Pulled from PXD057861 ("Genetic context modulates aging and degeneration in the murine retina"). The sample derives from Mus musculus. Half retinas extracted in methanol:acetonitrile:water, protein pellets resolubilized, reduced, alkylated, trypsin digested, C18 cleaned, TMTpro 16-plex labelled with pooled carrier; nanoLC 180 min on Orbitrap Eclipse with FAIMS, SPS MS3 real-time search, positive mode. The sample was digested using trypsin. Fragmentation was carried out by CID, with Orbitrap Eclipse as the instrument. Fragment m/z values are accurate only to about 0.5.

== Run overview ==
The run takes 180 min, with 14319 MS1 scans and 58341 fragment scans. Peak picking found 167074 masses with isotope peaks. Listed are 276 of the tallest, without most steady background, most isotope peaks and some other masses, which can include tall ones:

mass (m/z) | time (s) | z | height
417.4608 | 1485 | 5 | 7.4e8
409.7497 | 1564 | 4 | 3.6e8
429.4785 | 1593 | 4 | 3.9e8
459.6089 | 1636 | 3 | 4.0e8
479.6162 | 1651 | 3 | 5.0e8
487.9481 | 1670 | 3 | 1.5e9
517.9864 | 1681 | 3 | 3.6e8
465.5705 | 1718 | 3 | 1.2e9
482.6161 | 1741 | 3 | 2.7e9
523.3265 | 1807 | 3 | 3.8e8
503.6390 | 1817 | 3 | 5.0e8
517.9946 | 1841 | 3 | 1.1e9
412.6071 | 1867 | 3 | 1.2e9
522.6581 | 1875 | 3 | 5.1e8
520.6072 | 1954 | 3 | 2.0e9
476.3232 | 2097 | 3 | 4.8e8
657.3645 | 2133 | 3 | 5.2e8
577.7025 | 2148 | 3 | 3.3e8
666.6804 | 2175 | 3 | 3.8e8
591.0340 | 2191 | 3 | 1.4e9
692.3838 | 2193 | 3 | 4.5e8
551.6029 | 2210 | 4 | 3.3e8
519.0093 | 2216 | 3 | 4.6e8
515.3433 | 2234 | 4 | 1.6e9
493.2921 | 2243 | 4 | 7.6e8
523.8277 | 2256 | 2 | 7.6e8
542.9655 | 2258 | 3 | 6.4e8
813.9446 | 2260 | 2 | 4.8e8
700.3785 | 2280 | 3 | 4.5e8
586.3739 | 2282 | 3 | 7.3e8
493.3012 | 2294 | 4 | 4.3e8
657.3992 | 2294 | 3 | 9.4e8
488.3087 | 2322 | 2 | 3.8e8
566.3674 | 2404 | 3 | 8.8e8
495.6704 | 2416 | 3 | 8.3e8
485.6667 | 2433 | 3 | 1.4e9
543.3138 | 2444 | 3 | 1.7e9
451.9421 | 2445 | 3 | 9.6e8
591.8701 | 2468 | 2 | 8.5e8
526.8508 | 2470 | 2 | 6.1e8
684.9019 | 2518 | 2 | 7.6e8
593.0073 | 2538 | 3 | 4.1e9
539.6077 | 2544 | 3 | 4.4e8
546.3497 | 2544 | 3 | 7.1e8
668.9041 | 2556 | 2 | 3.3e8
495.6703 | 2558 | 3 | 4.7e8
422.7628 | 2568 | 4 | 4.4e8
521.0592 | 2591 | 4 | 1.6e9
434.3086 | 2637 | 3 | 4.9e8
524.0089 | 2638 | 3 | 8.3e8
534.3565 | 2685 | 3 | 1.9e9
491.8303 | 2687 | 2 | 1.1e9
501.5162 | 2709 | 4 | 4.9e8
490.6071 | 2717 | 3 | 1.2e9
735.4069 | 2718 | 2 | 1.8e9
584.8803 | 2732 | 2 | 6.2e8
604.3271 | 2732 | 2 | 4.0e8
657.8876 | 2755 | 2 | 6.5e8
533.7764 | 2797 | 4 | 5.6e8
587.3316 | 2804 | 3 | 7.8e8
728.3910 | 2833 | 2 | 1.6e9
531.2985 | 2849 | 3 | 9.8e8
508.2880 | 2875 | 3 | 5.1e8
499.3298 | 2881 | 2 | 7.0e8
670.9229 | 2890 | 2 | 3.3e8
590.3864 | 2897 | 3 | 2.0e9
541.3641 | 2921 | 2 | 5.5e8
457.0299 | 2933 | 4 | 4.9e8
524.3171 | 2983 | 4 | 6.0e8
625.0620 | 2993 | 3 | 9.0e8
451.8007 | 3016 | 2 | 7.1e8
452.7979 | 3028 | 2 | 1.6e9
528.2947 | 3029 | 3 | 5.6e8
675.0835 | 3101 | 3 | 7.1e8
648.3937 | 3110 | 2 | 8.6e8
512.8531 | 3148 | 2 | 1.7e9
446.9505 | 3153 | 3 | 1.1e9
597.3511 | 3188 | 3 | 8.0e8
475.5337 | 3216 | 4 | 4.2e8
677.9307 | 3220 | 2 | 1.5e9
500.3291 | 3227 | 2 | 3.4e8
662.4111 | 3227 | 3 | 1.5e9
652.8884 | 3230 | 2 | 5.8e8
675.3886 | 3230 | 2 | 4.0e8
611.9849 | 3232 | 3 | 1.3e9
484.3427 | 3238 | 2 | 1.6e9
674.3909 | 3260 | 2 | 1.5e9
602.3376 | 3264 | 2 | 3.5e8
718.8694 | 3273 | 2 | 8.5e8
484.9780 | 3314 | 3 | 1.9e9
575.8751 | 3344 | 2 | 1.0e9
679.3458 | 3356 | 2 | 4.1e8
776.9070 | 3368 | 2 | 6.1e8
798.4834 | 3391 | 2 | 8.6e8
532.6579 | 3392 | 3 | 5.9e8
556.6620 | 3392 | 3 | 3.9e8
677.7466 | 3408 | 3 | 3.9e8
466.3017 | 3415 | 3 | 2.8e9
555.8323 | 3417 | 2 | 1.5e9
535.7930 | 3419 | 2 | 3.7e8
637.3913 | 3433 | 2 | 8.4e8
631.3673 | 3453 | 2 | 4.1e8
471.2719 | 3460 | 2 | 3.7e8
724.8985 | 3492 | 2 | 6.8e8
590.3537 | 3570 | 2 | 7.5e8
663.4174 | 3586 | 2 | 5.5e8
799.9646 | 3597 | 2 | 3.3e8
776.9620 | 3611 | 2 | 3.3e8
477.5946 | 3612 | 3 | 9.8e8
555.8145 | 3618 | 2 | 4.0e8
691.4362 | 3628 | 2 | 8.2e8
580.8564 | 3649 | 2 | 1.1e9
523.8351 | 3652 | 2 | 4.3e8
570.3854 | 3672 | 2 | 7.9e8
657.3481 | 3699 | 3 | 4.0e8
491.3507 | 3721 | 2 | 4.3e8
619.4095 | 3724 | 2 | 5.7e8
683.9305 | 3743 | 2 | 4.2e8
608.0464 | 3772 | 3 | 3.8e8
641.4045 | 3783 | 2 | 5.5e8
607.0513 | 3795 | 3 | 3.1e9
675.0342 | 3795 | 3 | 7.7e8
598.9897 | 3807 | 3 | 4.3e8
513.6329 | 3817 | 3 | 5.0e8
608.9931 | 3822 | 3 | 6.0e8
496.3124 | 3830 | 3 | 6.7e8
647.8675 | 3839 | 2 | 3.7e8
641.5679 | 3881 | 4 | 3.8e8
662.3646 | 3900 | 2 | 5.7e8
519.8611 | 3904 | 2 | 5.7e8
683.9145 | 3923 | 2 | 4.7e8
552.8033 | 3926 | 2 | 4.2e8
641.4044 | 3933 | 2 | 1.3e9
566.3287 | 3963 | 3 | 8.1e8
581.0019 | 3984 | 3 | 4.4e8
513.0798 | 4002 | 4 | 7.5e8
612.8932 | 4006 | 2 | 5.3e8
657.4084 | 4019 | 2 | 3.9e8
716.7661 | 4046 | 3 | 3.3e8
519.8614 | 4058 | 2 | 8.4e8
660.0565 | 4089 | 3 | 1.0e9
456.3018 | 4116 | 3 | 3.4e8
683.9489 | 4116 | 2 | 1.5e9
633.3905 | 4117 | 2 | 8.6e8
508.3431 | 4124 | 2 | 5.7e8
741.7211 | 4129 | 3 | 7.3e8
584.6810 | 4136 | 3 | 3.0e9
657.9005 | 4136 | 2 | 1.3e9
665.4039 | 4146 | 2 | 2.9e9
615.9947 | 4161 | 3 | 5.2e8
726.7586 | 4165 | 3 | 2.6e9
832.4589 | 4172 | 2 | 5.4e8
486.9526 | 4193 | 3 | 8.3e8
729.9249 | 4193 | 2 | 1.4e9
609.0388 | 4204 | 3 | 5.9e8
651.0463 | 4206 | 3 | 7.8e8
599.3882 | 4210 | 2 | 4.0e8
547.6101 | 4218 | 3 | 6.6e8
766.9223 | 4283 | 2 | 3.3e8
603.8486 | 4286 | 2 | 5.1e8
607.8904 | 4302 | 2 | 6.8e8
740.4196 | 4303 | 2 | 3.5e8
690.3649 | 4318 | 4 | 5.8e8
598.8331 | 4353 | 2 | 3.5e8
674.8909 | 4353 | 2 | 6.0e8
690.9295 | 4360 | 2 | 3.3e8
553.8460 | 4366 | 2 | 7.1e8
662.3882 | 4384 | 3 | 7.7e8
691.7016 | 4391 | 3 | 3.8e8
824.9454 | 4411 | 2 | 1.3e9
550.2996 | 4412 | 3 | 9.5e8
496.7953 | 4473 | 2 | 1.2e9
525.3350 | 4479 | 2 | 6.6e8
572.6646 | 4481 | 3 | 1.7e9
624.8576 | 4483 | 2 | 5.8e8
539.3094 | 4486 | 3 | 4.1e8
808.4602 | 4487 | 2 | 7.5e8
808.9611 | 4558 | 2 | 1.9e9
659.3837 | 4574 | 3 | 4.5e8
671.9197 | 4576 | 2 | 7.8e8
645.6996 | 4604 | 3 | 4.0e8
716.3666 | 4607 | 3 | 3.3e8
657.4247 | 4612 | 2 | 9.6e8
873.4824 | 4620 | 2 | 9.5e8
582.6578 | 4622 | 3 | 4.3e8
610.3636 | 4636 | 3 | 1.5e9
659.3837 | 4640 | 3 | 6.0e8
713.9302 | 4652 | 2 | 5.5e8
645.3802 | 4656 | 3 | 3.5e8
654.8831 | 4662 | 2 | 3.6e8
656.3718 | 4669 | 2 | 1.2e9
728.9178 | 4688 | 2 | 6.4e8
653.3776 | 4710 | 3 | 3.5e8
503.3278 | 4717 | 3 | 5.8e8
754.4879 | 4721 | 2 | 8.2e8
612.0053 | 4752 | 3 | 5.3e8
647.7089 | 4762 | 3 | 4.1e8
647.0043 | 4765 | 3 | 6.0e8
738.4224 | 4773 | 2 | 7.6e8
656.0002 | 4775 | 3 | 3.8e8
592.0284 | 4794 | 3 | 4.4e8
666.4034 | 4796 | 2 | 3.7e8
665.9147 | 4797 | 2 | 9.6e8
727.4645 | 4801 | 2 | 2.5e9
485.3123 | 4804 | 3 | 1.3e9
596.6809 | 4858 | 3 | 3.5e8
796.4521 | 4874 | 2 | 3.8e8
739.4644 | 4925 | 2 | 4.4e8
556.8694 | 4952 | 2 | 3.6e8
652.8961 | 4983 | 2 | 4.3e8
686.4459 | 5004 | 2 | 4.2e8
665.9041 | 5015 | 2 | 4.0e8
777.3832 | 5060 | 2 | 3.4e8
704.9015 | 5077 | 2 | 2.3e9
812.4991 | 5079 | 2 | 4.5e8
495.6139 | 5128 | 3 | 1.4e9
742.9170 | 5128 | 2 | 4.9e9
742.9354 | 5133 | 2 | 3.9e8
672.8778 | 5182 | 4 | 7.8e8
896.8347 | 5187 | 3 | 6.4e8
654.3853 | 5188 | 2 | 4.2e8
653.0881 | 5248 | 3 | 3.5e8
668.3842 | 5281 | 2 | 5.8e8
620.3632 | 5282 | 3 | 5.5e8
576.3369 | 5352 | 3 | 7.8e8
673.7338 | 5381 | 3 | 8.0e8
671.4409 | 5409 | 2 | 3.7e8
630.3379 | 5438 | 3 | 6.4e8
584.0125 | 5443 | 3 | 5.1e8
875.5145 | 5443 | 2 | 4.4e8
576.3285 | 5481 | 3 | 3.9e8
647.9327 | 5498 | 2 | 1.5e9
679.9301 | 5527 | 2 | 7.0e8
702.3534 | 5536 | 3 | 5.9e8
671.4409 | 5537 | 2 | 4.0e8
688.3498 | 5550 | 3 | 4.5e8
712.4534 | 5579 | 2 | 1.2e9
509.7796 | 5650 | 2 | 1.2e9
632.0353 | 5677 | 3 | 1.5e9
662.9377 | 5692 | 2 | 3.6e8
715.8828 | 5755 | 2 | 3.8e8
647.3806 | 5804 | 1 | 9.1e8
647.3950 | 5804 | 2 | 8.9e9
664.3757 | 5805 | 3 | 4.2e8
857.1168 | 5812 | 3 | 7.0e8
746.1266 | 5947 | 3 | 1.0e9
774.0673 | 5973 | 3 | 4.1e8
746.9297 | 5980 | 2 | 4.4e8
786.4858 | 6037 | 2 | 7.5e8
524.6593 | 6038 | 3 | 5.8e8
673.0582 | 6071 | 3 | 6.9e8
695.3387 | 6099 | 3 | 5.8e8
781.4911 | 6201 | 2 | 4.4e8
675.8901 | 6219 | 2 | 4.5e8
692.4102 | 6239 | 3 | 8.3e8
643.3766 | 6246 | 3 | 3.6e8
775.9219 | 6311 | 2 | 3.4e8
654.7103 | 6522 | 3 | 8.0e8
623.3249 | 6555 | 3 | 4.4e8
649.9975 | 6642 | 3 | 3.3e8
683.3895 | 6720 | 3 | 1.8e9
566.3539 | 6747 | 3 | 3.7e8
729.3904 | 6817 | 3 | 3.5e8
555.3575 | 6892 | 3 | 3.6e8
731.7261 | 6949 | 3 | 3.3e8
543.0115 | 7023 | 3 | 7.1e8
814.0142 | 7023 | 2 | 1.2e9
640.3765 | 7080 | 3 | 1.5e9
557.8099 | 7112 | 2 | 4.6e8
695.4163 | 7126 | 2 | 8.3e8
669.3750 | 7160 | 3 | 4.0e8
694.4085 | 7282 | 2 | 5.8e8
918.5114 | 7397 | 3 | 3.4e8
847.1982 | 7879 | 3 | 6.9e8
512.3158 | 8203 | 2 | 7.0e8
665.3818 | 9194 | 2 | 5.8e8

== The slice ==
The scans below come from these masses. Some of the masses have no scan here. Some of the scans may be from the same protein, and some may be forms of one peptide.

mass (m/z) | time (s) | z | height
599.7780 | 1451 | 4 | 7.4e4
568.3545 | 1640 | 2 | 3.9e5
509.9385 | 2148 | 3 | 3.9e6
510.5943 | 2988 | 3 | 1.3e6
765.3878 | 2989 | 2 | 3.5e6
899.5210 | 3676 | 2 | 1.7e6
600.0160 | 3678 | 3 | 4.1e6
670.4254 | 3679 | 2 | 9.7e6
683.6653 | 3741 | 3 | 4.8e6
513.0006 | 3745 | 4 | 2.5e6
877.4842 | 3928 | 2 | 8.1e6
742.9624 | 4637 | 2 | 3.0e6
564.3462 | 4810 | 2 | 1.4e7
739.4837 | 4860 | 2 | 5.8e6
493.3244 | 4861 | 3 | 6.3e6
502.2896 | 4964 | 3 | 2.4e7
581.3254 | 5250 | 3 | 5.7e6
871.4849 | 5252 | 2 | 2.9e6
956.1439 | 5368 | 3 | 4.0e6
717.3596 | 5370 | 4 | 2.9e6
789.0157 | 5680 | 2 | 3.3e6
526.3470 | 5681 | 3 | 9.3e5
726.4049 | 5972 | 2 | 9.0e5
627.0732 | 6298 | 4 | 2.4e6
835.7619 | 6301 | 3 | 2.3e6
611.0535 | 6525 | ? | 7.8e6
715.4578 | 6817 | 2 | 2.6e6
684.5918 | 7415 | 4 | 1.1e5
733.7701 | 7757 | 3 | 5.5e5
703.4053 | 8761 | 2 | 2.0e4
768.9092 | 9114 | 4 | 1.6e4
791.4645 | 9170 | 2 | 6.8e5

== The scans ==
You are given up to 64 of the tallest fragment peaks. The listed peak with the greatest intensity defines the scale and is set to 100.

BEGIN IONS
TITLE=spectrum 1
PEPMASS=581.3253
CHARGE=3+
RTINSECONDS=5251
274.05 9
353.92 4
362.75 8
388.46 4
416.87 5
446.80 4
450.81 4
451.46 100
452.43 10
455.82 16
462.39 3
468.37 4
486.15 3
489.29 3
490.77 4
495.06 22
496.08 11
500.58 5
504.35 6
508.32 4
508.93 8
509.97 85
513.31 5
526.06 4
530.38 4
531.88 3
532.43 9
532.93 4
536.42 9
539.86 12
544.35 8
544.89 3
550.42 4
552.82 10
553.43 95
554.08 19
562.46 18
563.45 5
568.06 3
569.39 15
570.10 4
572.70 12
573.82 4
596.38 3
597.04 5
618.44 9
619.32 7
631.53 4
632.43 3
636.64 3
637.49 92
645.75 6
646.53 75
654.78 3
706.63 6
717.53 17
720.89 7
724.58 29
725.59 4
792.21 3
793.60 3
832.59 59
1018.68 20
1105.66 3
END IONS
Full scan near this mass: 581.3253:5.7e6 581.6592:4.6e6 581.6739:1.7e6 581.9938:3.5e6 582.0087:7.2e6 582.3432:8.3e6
Annotated peaks:
451.46,y1
637.49,y3
724.58,y4
362.75,y4++
455.82,y5++
513.31,y6++
618.44,b3
717.53,b4
832.59,b5
416.87,b5++
1018.68,b6
509.97,b6++
1105.66,b7
553.43,b7++
646.53,b9++
562.46,y2-H2O
544.35,b7-H2O++
452.43,y1 isotope
725.59,y4 isotope
Assignment: [TMTpro]-ALEVDWSGEK[TMTpro] (very strong)

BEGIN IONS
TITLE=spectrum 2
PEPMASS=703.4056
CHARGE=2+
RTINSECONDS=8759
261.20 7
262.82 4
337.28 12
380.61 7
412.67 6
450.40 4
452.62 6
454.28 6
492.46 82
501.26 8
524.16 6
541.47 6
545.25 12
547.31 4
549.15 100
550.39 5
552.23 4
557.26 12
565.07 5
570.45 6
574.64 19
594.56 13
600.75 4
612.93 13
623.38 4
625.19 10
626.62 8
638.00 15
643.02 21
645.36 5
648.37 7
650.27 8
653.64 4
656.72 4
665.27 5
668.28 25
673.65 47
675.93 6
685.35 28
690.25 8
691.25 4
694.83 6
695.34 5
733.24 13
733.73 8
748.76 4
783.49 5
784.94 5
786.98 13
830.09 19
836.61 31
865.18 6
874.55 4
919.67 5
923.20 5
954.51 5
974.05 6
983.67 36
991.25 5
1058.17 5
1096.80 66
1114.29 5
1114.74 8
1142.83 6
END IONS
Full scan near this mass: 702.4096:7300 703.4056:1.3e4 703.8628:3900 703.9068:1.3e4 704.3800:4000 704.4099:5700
Annotated peaks:
570.45,y4
733.24,y5
574.64,b3
673.65,b4
836.61,b5
983.67,b6
1096.80,b7
Assignment: [TMTpro]-LGVVYFLQY (very strong)

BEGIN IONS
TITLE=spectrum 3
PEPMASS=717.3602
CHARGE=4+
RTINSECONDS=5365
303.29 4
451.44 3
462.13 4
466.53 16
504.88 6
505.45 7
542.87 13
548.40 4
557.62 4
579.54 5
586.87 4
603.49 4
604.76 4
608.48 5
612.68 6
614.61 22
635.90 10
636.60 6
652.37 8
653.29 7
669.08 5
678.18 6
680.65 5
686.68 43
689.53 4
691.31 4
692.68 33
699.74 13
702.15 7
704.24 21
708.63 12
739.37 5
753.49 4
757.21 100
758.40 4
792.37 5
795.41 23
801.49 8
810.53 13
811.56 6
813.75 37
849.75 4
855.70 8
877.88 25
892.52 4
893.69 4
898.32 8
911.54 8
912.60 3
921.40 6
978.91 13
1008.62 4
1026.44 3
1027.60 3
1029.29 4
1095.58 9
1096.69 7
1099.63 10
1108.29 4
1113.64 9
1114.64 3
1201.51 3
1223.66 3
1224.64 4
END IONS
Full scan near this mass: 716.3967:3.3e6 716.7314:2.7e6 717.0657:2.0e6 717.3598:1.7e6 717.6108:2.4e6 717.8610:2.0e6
Annotated peaks:
303.29,y2
466.53,y3
652.37,y4
753.49,y5
810.53,y6
911.54,y7
1113.64,y9
678.18,y11++
855.70,y14++
635.90,b8++
692.68,b9++
757.21,b10++
813.75,b11++
877.88,b12++
978.91,b14++
1029.29,b15++
1108.29,b17++
1008.62,y8-H2O
1095.58,y9-H2O
1223.66,y10-H2O
1224.64,y10-NH3
811.56,y6 isotope
912.60,y7 isotope
1096.69,y9-H2O isotope
1114.64,y9 isotope
Assignment: [TMTpro]-TIHQEDELIEIQSDTGTWYQR (very strong)

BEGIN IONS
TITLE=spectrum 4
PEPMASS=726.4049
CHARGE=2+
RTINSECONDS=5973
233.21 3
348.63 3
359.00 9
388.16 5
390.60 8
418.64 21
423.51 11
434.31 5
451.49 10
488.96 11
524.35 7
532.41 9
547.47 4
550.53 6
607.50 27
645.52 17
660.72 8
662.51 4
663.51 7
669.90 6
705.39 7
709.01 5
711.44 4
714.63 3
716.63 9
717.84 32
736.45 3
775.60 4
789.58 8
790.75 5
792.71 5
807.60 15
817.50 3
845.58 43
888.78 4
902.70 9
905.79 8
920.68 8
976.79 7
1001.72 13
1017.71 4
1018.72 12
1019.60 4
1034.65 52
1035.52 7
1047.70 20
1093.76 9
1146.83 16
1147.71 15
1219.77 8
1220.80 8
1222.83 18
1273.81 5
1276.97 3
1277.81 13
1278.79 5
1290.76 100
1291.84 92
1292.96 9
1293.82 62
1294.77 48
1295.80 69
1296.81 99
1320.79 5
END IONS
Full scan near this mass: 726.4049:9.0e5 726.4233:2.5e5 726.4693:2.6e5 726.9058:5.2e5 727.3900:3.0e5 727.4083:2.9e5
Annotated peaks:
607.50,y5
736.45,y6
807.60,y7
920.68,y8
1034.65,y9
532.41,b2
645.52,b3
716.63,b4
845.58,b5
976.79,b6
1047.70,b7
1146.83,b8
1277.81,b9
789.58,y7-H2O
1017.71,y9-NH3
717.84,parent-H2O++
790.75,y7-H2O isotope
1035.52,y9 isotope
1147.71,b8 isotope
1278.79,b9 isotope
Assignment: [TMTpro]-INIAEMAVMR (very strong)

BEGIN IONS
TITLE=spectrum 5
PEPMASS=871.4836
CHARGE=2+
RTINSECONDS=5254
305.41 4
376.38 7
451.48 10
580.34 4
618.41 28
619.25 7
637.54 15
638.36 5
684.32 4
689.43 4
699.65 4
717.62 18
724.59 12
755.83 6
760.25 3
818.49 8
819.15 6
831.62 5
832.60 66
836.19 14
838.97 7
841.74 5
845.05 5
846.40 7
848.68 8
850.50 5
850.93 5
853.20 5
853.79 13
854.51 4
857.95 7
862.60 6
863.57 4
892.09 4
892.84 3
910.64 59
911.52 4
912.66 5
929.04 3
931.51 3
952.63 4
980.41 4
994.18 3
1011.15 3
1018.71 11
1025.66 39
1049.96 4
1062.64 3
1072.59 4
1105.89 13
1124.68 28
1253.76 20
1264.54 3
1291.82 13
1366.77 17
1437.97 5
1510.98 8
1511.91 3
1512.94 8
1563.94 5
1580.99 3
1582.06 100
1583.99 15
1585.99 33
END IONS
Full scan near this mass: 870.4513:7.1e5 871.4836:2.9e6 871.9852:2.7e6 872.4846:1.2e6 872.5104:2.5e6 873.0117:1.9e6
The same neutral mass as scan 1, at another charge and at about the same time. The peaks in common include scan 1's b4, b5, b6, b7, y1, y3 and y4.
Annotated peaks:
451.48,y1
637.54,y3
724.59,y4
910.64,y5
1025.66,y6
1124.68,y7
1253.76,y8
1366.77,y9
376.38,b1
717.62,b4
832.60,b5
1018.71,b6
1105.89,b7
1291.82,b9
699.65,b4-H2O
618.41,b3 or y8-H2O++
862.60,parent-H2O++
638.36,y3 isotope
911.52,y5 isotope
Assignment: [TMTpro]-ALEVDWSGEK[TMTpro] (very strong)

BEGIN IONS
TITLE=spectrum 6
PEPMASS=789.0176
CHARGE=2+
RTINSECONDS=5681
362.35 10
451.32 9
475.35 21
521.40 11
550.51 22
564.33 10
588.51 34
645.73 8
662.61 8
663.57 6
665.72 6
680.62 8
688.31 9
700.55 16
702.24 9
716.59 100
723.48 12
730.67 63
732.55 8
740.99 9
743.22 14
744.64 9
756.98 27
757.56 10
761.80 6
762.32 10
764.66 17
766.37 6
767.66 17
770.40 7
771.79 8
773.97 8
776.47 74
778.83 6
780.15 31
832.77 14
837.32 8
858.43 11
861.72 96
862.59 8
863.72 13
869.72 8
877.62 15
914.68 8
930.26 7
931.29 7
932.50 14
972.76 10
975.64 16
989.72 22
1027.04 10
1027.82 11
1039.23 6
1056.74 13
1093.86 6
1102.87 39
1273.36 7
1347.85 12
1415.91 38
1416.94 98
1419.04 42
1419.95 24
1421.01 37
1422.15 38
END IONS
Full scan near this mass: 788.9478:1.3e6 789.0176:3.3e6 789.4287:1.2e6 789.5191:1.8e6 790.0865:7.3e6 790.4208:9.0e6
Annotated peaks:
550.51,y2
663.57,y3
764.66,y4
861.72,y5
989.72,y6
1102.87,y7
362.35,b1
475.35,b2
588.51,b3
716.59,b4
914.68,b6
1027.82,b7
730.67,b8++
972.76,y6-NH3
780.15,parent-H2O++
862.59,y5 isotope
Assignment: [TMTpro]-GILQPTLK[TMTpro]V (very strong)

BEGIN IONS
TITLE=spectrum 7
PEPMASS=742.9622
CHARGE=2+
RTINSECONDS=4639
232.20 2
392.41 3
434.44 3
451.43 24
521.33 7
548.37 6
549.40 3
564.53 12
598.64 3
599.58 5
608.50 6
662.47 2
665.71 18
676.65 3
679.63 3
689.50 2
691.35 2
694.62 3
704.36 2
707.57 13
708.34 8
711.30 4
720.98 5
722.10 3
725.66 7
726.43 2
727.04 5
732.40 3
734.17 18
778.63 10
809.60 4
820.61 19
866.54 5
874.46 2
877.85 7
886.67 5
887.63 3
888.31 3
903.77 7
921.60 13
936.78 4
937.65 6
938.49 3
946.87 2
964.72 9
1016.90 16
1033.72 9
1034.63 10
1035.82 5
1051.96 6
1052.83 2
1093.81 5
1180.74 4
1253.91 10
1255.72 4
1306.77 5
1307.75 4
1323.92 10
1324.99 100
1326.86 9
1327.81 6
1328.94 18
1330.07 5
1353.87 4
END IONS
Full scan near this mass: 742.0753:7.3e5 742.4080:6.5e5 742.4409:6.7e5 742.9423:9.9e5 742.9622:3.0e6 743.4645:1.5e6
Annotated peaks:
451.43,y1
564.53,y2
665.71,y3
778.63,y4
877.85,y5
964.72,y6
1093.81,y7
392.41,b1
521.33,b2
608.50,b3
707.57,b4
820.61,b5
921.60,b6
1034.63,b7
434.44,y1-NH3
689.50,b4-H2O
734.17,parent-H2O++
1035.82,b7 isotope
Assignment: [TMTpro]-SESVLTLK[TMTpro] (very strong)

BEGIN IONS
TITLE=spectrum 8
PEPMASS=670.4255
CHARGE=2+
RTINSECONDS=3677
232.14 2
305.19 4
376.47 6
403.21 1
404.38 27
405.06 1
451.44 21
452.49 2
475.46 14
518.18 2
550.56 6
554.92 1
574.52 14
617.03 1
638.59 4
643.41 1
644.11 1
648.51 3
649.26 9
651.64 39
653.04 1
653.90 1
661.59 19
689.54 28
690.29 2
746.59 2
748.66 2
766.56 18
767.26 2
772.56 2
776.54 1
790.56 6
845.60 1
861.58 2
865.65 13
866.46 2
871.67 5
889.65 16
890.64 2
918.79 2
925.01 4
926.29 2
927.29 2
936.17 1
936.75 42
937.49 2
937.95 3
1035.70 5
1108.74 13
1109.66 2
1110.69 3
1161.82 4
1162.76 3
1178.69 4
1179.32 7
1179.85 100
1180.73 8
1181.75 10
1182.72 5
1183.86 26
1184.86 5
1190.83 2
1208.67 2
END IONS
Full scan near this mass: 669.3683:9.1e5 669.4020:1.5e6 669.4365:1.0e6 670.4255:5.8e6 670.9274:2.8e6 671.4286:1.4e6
Annotated peaks:
451.44,y1
550.56,y2
651.64,y3
766.56,y4
865.65,y5
936.75,y6
404.38,b1
475.46,b2
574.52,b3
689.54,b4
790.56,b5
889.65,b6
871.67,b6-H2O
376.47,a1
861.58,a6
452.49,y1 isotope
866.46,y5 isotope
890.64,b6 isotope
Assignment: [TMTpro]-VAVDTVK[TMTpro] (very strong)

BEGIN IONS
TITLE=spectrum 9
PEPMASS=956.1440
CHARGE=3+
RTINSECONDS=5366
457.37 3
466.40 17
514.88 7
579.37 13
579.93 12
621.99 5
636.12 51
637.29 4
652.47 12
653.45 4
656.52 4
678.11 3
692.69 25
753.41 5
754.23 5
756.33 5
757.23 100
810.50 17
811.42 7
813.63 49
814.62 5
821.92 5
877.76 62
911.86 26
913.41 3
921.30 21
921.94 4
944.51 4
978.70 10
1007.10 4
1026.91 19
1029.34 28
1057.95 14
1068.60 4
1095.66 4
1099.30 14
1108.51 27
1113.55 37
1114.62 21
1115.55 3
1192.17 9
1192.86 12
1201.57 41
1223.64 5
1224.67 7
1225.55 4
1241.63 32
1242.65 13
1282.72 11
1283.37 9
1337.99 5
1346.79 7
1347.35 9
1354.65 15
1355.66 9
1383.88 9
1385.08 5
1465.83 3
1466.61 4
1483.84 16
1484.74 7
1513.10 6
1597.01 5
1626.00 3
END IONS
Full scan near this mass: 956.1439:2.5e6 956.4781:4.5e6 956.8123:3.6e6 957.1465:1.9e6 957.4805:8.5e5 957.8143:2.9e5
Same neutral mass as scan 3, in a different charge state and at about the same time. The peaks in common include scan 3's b15++, b17++, y3, y4, y5, y6, y9 and y11++.
Annotated peaks:
466.40,y3
652.47,y4
753.41,y5
810.50,y6
1113.55,y9
1241.63,y10
1354.65,y11
678.11,y11++
1483.84,y12
1597.01,y13
656.52,b3
457.37,b5++
514.88,b6++
579.37,b7++
636.12,b8++
1383.88,b9
692.69,b9++
1513.10,b10
757.23,b10++
1626.00,b11
813.63,b11++
877.76,b12++
921.30,b13++
978.70,b14++
1029.34,b15++
1057.95,b16++
1108.51,b17++
1201.57,b18++
1282.72,b19++
1346.79,b20++
1095.66,y9-H2O
1223.64,y10-H2O
1224.67,y10-NH3
1465.83,y12-H2O
1099.30,b17-H2O++
1192.17,b18-H2O++
653.45,y4 isotope
811.42,y6 isotope
1114.62,y9 isotope
1225.55,y10-NH3 isotope
1242.65,y10 isotope
1355.66,y11 isotope
1484.74,y12 isotope
Assignment: [TMTpro]-TIHQEDELIEIQSDTGTWYQR (very strong)

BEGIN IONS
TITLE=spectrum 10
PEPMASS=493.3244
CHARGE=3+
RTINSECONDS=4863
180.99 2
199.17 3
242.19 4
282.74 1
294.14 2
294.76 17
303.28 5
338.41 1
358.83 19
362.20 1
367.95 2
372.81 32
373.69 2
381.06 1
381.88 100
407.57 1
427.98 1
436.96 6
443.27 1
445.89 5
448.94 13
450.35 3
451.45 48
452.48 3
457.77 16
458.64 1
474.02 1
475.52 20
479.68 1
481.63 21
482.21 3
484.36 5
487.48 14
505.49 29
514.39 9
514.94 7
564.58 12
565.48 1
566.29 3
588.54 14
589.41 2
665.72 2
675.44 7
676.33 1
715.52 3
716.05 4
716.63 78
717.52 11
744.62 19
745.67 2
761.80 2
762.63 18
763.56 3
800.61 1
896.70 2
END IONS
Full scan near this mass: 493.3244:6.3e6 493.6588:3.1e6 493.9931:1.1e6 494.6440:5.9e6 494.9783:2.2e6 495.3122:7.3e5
Against scan 6, the neutral mass is about 99.07 Da lighter. The peaks in common include that scan's b2, b3 and b4. Moved by the same mass: scan 6's y2 to 451.45 (y1 here), y3 to 564.58 (y2 here), y5 to 762.63 (y4 here).
Annotated peaks:
451.45,y1
564.58,y2
762.63,y4
381.88,y4++
445.89,y5++
475.52,b2
588.54,b3
716.63,b4
358.83,b4++
457.77,b6++
514.39,b7++
744.62,y4-H2O
372.81,y4-H2O++
436.96,y5-H2O++
448.94,b6-H2O++
505.49,b7-H2O++
487.48,parent-H2O+++
452.48,y1 isotope
565.48,y2 isotope
589.41,b3 isotope
717.52,b4 isotope
745.67,y4-H2O isotope
763.56,y4 isotope
Assignment: [TMTpro]-GILQPTLK[TMTpro] (very strong)

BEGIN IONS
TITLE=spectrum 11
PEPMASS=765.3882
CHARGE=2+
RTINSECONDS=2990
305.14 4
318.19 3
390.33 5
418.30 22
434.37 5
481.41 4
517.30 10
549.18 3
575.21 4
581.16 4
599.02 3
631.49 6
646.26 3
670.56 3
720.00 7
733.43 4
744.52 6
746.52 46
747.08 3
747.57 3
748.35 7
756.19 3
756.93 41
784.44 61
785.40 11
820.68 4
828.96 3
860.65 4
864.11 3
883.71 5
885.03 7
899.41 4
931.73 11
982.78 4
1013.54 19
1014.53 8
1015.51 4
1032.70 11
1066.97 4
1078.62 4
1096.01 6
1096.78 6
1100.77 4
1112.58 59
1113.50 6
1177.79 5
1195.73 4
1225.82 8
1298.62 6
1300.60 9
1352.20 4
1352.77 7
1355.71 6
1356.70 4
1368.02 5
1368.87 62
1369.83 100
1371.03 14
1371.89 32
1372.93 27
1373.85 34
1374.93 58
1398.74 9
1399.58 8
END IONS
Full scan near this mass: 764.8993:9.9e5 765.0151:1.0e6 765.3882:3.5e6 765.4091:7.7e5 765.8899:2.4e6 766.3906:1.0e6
Annotated peaks:
784.44,y6
899.41,y7
1013.54,y8
1112.58,y9
418.30,b1
517.30,b2
631.49,b3
746.52,b4
860.65,b5
931.73,b6
1032.70,b7
1195.73,b8
1355.71,b9
318.19,y2-NH3
1177.79,b8-H2O
390.33,a1
785.40,y6 isotope
1014.53,y8 isotope
1113.50,y9 isotope
1356.70,b9 isotope
Assignment: [TMTpro]-IVNDNATYC[Carbamidomethyl]R (very strong)

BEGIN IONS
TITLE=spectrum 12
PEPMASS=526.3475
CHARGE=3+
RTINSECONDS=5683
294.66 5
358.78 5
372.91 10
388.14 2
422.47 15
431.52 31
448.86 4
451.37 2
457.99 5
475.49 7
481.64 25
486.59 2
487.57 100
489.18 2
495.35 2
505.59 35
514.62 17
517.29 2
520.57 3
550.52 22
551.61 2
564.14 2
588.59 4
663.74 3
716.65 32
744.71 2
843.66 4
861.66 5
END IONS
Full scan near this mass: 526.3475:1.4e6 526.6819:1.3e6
Same neutral mass as scan 6, at another charge and at about the same time. Recurring here: scan 6's b2, b3, b4, y2, y3 and y5.
Annotated peaks:
550.52,y2
663.74,y3
861.66,y5
431.52,y5++
475.49,b2
588.59,b3
716.65,b4
358.78,b4++
457.99,b6++
514.62,b7++
843.66,y5-H2O
422.47,y5-H2O++
448.86,b6-H2O++
505.59,b7-H2O++
520.57,parent-H2O+++
551.61,y2 isotope
Assignment: [TMTpro]-GILQPTLK[TMTpro]V (very strong)

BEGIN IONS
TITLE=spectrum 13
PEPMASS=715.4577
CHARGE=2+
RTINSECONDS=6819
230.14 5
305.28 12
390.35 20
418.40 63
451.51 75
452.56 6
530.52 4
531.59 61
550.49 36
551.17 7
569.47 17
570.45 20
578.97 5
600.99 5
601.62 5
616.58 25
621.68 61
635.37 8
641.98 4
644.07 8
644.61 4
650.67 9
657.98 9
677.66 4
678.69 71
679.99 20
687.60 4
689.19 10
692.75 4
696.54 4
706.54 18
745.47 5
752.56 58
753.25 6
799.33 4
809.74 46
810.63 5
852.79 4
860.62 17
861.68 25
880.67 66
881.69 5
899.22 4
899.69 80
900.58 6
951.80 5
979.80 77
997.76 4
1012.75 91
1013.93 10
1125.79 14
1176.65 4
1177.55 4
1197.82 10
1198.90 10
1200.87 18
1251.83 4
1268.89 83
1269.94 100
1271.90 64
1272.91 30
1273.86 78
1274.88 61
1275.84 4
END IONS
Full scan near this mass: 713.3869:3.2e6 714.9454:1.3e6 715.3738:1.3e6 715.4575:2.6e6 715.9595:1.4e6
Annotated peaks:
451.51,y1
550.49,y2
621.68,y3
752.56,y4
899.69,y5
1012.75,y6
418.40,b1
531.59,b2
678.69,b3
809.74,b4
880.67,b5
979.80,b6
390.35,a1
650.67,a3
852.79,a5
951.80,a6
706.54,parent-H2O++
452.56,y1 isotope
810.63,b4 isotope
900.58,y5 isotope
1013.93,y6 isotope
Assignment: [TMTpro]-LLFMAVK[TMTpro] (very strong)

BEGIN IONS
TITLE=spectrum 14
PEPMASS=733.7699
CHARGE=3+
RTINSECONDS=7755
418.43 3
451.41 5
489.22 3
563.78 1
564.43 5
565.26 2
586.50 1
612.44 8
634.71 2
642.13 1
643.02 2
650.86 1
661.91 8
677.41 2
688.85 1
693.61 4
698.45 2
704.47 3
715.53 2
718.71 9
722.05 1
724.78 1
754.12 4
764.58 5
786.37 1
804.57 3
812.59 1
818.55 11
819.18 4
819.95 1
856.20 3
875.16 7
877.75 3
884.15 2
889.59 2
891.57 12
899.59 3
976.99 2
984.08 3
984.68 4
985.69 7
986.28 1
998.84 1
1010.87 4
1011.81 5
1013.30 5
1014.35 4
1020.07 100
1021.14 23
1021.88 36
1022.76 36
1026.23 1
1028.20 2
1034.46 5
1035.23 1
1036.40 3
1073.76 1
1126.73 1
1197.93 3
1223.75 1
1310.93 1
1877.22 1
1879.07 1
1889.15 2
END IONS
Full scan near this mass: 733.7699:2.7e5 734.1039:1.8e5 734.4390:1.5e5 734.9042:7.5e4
Annotated peaks:
451.41,y1
564.43,y2
899.59,y5
1126.73,y7
1197.93,y8
856.20,y13++
891.57,y14++
418.43,b1
489.22,b2
704.47,b4
889.59,b6
818.55,b13++
875.16,b14++
984.68,b7-H2O
985.69,b7-NH3
565.26,y2 isotope
Assignment: [TMTpro]-LASQANIAQVLAELK[TMTpro] with a sodium ion in place of a proton (+21.982 Da); the site is not settled (weak)

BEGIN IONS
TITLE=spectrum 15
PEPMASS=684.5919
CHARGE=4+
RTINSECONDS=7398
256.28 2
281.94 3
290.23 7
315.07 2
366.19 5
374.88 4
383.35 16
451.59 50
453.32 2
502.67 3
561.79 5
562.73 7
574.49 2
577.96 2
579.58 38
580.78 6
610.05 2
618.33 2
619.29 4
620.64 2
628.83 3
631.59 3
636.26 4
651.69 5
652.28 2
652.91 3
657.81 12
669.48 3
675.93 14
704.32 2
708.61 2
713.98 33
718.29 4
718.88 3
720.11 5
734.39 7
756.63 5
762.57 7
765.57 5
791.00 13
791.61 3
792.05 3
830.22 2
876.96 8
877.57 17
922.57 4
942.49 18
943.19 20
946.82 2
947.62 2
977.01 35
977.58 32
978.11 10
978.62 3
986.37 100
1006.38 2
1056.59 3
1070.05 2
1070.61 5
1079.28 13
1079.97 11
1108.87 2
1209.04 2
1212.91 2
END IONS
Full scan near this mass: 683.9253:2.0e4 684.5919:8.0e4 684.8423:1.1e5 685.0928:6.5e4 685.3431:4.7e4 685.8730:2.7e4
Annotated peaks:
451.59,y1
579.58,y2
765.57,y3
383.35,y3++
734.39,b9++
791.00,b10++
876.96,b12++
986.37,b14++
1079.28,b15++
977.01,b14-H2O++
942.49,b5 or b13++
Assignment: [TMTpro]-FFDDLHC[Carbamidomethyl]IDIGDMSWQK[TMTpro] (very strong)

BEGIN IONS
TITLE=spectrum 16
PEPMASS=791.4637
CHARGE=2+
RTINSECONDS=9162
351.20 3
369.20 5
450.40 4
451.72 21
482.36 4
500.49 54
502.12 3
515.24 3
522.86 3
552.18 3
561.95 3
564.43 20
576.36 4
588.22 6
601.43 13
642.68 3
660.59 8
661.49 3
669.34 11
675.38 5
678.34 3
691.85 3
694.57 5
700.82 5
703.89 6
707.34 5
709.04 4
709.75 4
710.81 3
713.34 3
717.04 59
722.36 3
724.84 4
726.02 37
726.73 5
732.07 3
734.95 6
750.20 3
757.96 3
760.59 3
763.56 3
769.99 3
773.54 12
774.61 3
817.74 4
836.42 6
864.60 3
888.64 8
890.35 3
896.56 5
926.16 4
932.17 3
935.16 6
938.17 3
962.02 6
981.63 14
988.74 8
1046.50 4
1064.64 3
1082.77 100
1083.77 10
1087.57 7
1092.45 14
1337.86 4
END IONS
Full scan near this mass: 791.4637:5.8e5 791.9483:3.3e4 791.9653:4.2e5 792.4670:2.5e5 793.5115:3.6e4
Annotated peaks:
500.49,y5
601.43,y6
888.64,y8
694.57,b3
981.63,b5
1082.77,b6
1337.86,b9
482.36,y5-H2O
1064.64,b6-H2O
1083.77,b6 isotope
Assignment: [TMTpro]-ILYTWTPGTLL (weak)

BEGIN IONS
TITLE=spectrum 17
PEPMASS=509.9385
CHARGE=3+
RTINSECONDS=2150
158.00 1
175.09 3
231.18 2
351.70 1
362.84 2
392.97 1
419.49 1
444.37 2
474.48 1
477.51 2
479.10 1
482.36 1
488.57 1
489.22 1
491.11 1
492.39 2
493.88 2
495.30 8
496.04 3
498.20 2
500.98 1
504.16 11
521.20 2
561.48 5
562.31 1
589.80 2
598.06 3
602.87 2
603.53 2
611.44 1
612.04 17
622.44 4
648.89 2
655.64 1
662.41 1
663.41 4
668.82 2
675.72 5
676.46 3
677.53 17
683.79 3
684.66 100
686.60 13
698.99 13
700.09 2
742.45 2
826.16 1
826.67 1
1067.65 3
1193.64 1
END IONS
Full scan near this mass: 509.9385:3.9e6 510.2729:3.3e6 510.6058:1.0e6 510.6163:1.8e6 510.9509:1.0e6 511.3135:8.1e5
Annotated peaks: none made
Assignment: none found

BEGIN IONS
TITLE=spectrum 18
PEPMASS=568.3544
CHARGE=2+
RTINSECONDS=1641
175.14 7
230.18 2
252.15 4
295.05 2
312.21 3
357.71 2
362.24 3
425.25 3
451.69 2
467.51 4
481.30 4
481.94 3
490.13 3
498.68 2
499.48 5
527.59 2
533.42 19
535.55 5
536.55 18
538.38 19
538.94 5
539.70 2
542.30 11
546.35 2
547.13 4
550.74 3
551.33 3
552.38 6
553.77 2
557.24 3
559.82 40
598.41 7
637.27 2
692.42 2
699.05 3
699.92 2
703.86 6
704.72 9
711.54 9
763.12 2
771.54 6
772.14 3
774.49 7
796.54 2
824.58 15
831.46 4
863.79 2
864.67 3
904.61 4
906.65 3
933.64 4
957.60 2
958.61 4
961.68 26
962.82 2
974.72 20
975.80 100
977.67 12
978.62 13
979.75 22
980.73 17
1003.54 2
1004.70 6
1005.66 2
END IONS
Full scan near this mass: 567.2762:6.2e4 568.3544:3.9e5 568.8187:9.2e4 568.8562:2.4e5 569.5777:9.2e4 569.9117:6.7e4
Annotated peaks:
175.14,y1
312.21,y2
425.25,y3
538.38,y4
774.49,y6
362.24,b1
499.48,b2
598.41,b3
711.54,b4
824.58,b5
961.68,b6
481.30,b2-H2O
933.64,a6
559.82,parent-H2O++
962.82,b6 isotope
Assignment: [TMTpro]-GHVLLHR (very strong)

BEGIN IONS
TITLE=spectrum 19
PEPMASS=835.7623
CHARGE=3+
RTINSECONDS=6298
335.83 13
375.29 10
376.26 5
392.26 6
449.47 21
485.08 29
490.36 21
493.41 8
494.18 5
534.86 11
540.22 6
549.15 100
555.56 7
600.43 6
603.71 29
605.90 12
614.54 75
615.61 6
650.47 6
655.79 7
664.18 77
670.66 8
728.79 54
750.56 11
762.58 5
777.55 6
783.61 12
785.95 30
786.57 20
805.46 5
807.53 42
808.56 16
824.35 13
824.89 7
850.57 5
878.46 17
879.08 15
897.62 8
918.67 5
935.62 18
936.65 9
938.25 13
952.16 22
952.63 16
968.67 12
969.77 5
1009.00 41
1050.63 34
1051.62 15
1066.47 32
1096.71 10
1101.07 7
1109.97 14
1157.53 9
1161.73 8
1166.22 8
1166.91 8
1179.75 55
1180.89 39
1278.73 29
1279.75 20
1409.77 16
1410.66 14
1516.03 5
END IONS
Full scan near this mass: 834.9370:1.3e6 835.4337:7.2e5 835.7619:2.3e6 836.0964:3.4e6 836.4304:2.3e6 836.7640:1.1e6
Annotated peaks:
375.29,y3
490.36,y4
750.56,y6
807.53,y7
935.62,y8
1050.63,y9
1179.75,y10
1278.73,y11
1409.77,y12
555.56,b2
335.83,b3++
783.61,b4
392.26,b4++
897.62,b5
449.47,b5++
968.67,b6
485.08,b6++
1096.71,b7
549.15,b7++
614.54,b8++
664.18,b9++
728.79,b10++
785.95,b11++
878.46,b13++
952.16,b14++
1009.00,b15++
1066.47,b16++
1109.97,b17++
1166.22,b18++
808.56,y7 isotope
936.65,y8 isotope
969.77,b6 isotope
1051.62,y9 isotope
1180.89,y10 isotope
1279.75,y11 isotope
1410.66,y12 isotope
Assignment: [TMTpro]-LHDINAQMVEDQGFLDSLR (very strong)

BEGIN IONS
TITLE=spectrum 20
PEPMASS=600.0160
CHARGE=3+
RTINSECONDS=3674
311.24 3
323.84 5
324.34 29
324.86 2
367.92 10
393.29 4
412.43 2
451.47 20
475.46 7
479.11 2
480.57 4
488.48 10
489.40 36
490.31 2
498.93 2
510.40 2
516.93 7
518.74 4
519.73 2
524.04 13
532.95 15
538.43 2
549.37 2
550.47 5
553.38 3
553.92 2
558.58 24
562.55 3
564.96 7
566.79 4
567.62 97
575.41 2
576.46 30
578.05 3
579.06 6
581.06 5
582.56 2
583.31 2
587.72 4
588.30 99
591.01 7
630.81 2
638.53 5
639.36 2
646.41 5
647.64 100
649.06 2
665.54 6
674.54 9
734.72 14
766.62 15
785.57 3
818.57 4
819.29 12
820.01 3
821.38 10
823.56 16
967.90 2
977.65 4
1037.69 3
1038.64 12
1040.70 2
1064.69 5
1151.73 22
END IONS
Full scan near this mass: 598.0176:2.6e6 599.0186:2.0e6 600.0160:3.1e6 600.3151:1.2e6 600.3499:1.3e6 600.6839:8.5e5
Annotated peaks:
451.47,y1
550.47,y2
647.64,y3
324.34,y3++
734.72,y4
367.92,y4++
488.48,y7++
516.93,y8++
581.06,y9++
475.46,b2
638.53,b3
766.62,b4
823.56,b5
977.65,b7
489.40,b7++
1064.69,b8
532.95,b8++
1151.73,b9
576.46,b9++
674.54,b11++
524.04,b8-H2O++
567.62,b9-H2O++
639.36,b3 isotope
Assignment: [TMTpro]-AVYQGPGSSPVK[TMTpro] (very strong)

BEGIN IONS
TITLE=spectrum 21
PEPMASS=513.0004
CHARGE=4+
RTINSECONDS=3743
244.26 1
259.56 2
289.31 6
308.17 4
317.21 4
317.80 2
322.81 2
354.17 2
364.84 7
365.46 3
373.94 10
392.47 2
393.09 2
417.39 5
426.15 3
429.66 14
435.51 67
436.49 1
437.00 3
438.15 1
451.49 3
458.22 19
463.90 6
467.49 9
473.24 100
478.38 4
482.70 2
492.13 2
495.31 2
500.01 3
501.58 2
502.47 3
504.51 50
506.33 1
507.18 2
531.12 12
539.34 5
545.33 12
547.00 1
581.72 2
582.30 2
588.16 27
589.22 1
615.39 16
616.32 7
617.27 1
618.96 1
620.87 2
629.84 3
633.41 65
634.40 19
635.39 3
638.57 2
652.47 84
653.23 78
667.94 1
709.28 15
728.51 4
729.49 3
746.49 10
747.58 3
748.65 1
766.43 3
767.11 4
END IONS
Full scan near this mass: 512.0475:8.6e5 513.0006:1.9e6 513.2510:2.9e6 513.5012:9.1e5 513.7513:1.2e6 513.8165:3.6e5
Annotated peaks:
289.31,y2
417.39,y3
633.41,y5
746.49,y6
373.94,y6++
495.31,y8++
531.12,b7++
588.16,b8++
652.47,b9++
709.28,b10++
766.43,b11++
615.39,y5-H2O
728.51,y6-H2O
545.33,a2
429.66,y7-H2O++ or y7-NH3++
616.32,y5-H2O isotope
634.40,y5 isotope
747.58,y6 isotope
Assignment: [TMTpro]-HMALDMGNEIDTQNR (very strong)

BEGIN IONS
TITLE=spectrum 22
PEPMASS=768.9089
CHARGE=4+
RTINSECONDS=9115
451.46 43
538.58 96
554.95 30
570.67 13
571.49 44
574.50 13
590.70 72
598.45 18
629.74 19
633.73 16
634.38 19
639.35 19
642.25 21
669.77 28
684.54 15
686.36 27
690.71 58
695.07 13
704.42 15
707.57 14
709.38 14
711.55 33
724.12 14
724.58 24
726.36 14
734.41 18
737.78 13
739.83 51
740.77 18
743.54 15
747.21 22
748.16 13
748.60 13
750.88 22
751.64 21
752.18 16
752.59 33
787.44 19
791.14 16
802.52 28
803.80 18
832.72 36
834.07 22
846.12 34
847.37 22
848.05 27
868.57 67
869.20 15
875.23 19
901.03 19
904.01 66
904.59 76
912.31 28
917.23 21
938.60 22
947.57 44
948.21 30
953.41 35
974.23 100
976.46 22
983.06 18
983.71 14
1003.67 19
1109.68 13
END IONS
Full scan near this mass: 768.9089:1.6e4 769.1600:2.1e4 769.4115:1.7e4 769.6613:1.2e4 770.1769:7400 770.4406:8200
Annotated peaks:
451.46,y1
538.58,y2
752.59,y4
590.70,y8++
868.57,b15++
947.57,b17++
983.06,b18++
974.23,b18-H2O++
904.01,y15++ or b16++
Assignment: [TMTpro]-YNTAADALAALVDAAASAPQMDVSK[TMTpro] (strong)

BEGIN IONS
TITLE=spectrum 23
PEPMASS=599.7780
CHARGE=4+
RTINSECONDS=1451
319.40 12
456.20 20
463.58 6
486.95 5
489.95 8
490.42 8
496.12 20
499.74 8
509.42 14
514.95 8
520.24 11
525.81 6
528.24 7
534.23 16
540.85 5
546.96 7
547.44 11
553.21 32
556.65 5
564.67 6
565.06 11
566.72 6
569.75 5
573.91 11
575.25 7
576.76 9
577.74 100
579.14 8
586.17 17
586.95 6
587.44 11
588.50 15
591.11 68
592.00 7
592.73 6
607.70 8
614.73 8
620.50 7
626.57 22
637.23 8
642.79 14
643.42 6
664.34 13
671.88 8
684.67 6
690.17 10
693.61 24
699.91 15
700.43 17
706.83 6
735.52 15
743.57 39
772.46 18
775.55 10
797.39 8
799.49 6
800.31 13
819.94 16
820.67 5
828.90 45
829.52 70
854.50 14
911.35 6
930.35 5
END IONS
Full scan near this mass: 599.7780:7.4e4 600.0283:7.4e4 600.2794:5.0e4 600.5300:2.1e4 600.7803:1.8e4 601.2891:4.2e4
Annotated peaks:
319.40,y3
463.58,y5
520.24,y6
797.39,y9
854.50,y10
699.91,b14++
743.57,b15++
828.90,b18++
587.44,b3-H2O
588.50,b3-NH3
577.74,a3 or y7
Assignment: [TMTpro]-GSRGGSGGSYGGGGSGGGYGGGSGSR (very strong)

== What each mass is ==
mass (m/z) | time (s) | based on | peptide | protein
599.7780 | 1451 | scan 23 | [TMTpro]-GSRGGSGGSYGGGGSGGGYGGGSGSR | KRT9 of Homo sapiens (or a close relative), a contaminant
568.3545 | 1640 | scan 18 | [TMTpro]-GHVLLHR | Ddah1
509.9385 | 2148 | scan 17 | not assigned | -
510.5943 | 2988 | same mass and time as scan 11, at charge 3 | [TMTpro]-IVNDNATYC[Carbamidomethyl]R | Nop56
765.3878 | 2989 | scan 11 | [TMTpro]-IVNDNATYC[Carbamidomethyl]R | Nop56
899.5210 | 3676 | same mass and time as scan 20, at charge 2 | [TMTpro]-AVYQGPGSSPVK[TMTpro] | Comt
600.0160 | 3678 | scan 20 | [TMTpro]-AVYQGPGSSPVK[TMTpro] | Comt
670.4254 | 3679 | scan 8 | [TMTpro]-VAVDTVK[TMTpro] | Synj1
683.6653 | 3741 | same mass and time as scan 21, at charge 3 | [TMTpro]-HMALDMGNEIDTQNR | Snap25
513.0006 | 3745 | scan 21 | [TMTpro]-HMALDMGNEIDTQNR | Snap25
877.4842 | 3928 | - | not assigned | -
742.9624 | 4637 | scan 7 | [TMTpro]-SESVLTLK[TMTpro] | Ppp3ca (or a close relative)
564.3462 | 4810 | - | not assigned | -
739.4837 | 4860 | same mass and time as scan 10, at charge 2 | [TMTpro]-GILQPTLK[TMTpro] | Cds1
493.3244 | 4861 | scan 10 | [TMTpro]-GILQPTLK[TMTpro] | Cds1
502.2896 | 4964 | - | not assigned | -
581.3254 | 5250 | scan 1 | [TMTpro]-ALEVDWSGEK[TMTpro] | Sae1
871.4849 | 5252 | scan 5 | [TMTpro]-ALEVDWSGEK[TMTpro] | Sae1
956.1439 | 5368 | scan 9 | [TMTpro]-TIHQEDELIEIQSDTGTWYQR | Sv2a
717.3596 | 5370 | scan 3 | [TMTpro]-TIHQEDELIEIQSDTGTWYQR | Sv2a
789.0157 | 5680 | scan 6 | [TMTpro]-GILQPTLK[TMTpro]V | Cds1
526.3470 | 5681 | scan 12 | [TMTpro]-GILQPTLK[TMTpro]V | Cds1
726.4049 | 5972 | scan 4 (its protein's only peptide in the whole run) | [TMTpro]-INIAEMAVMR | Cntnap1 (rests on one peptide)
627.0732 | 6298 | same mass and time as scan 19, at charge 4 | [TMTpro]-LHDINAQMVEDQGFLDSLR | Ap2b1
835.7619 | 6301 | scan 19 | [TMTpro]-LHDINAQMVEDQGFLDSLR | Ap2b1
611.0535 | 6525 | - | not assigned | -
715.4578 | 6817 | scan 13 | [TMTpro]-LLFMAVK[TMTpro] | Nr2e3
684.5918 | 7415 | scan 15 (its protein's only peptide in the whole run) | [TMTpro]-FFDDLHC[Carbamidomethyl]IDIGDMSWQK[TMTpro] | Rabepk (rests on one peptide)
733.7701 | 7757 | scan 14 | [TMTpro]-LASQANIAQVLAELK[TMTpro] with a sodium ion in place of a proton (+21.982 Da) (unlocalised) (only a guess) | Ap2b1 (or a close relative), if the peptide is right
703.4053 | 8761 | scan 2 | [TMTpro]-LGVVYFLQY | Sel1l
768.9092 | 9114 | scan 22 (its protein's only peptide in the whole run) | [TMTpro]-YNTAADALAALVDAAASAPQMDVSK[TMTpro] | Ncor1 (rests on one peptide)
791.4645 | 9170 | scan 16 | [TMTpro]-ILYTWTPGTLL (uncertain) | Synj1, if the peptide is right

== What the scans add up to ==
- Scans 6, 10 and 12: 2 peptides of Phosphatidate cytidylyltransferase 1 (Cds1, P98191). These scans cover residues 453-461 of its 461 residues.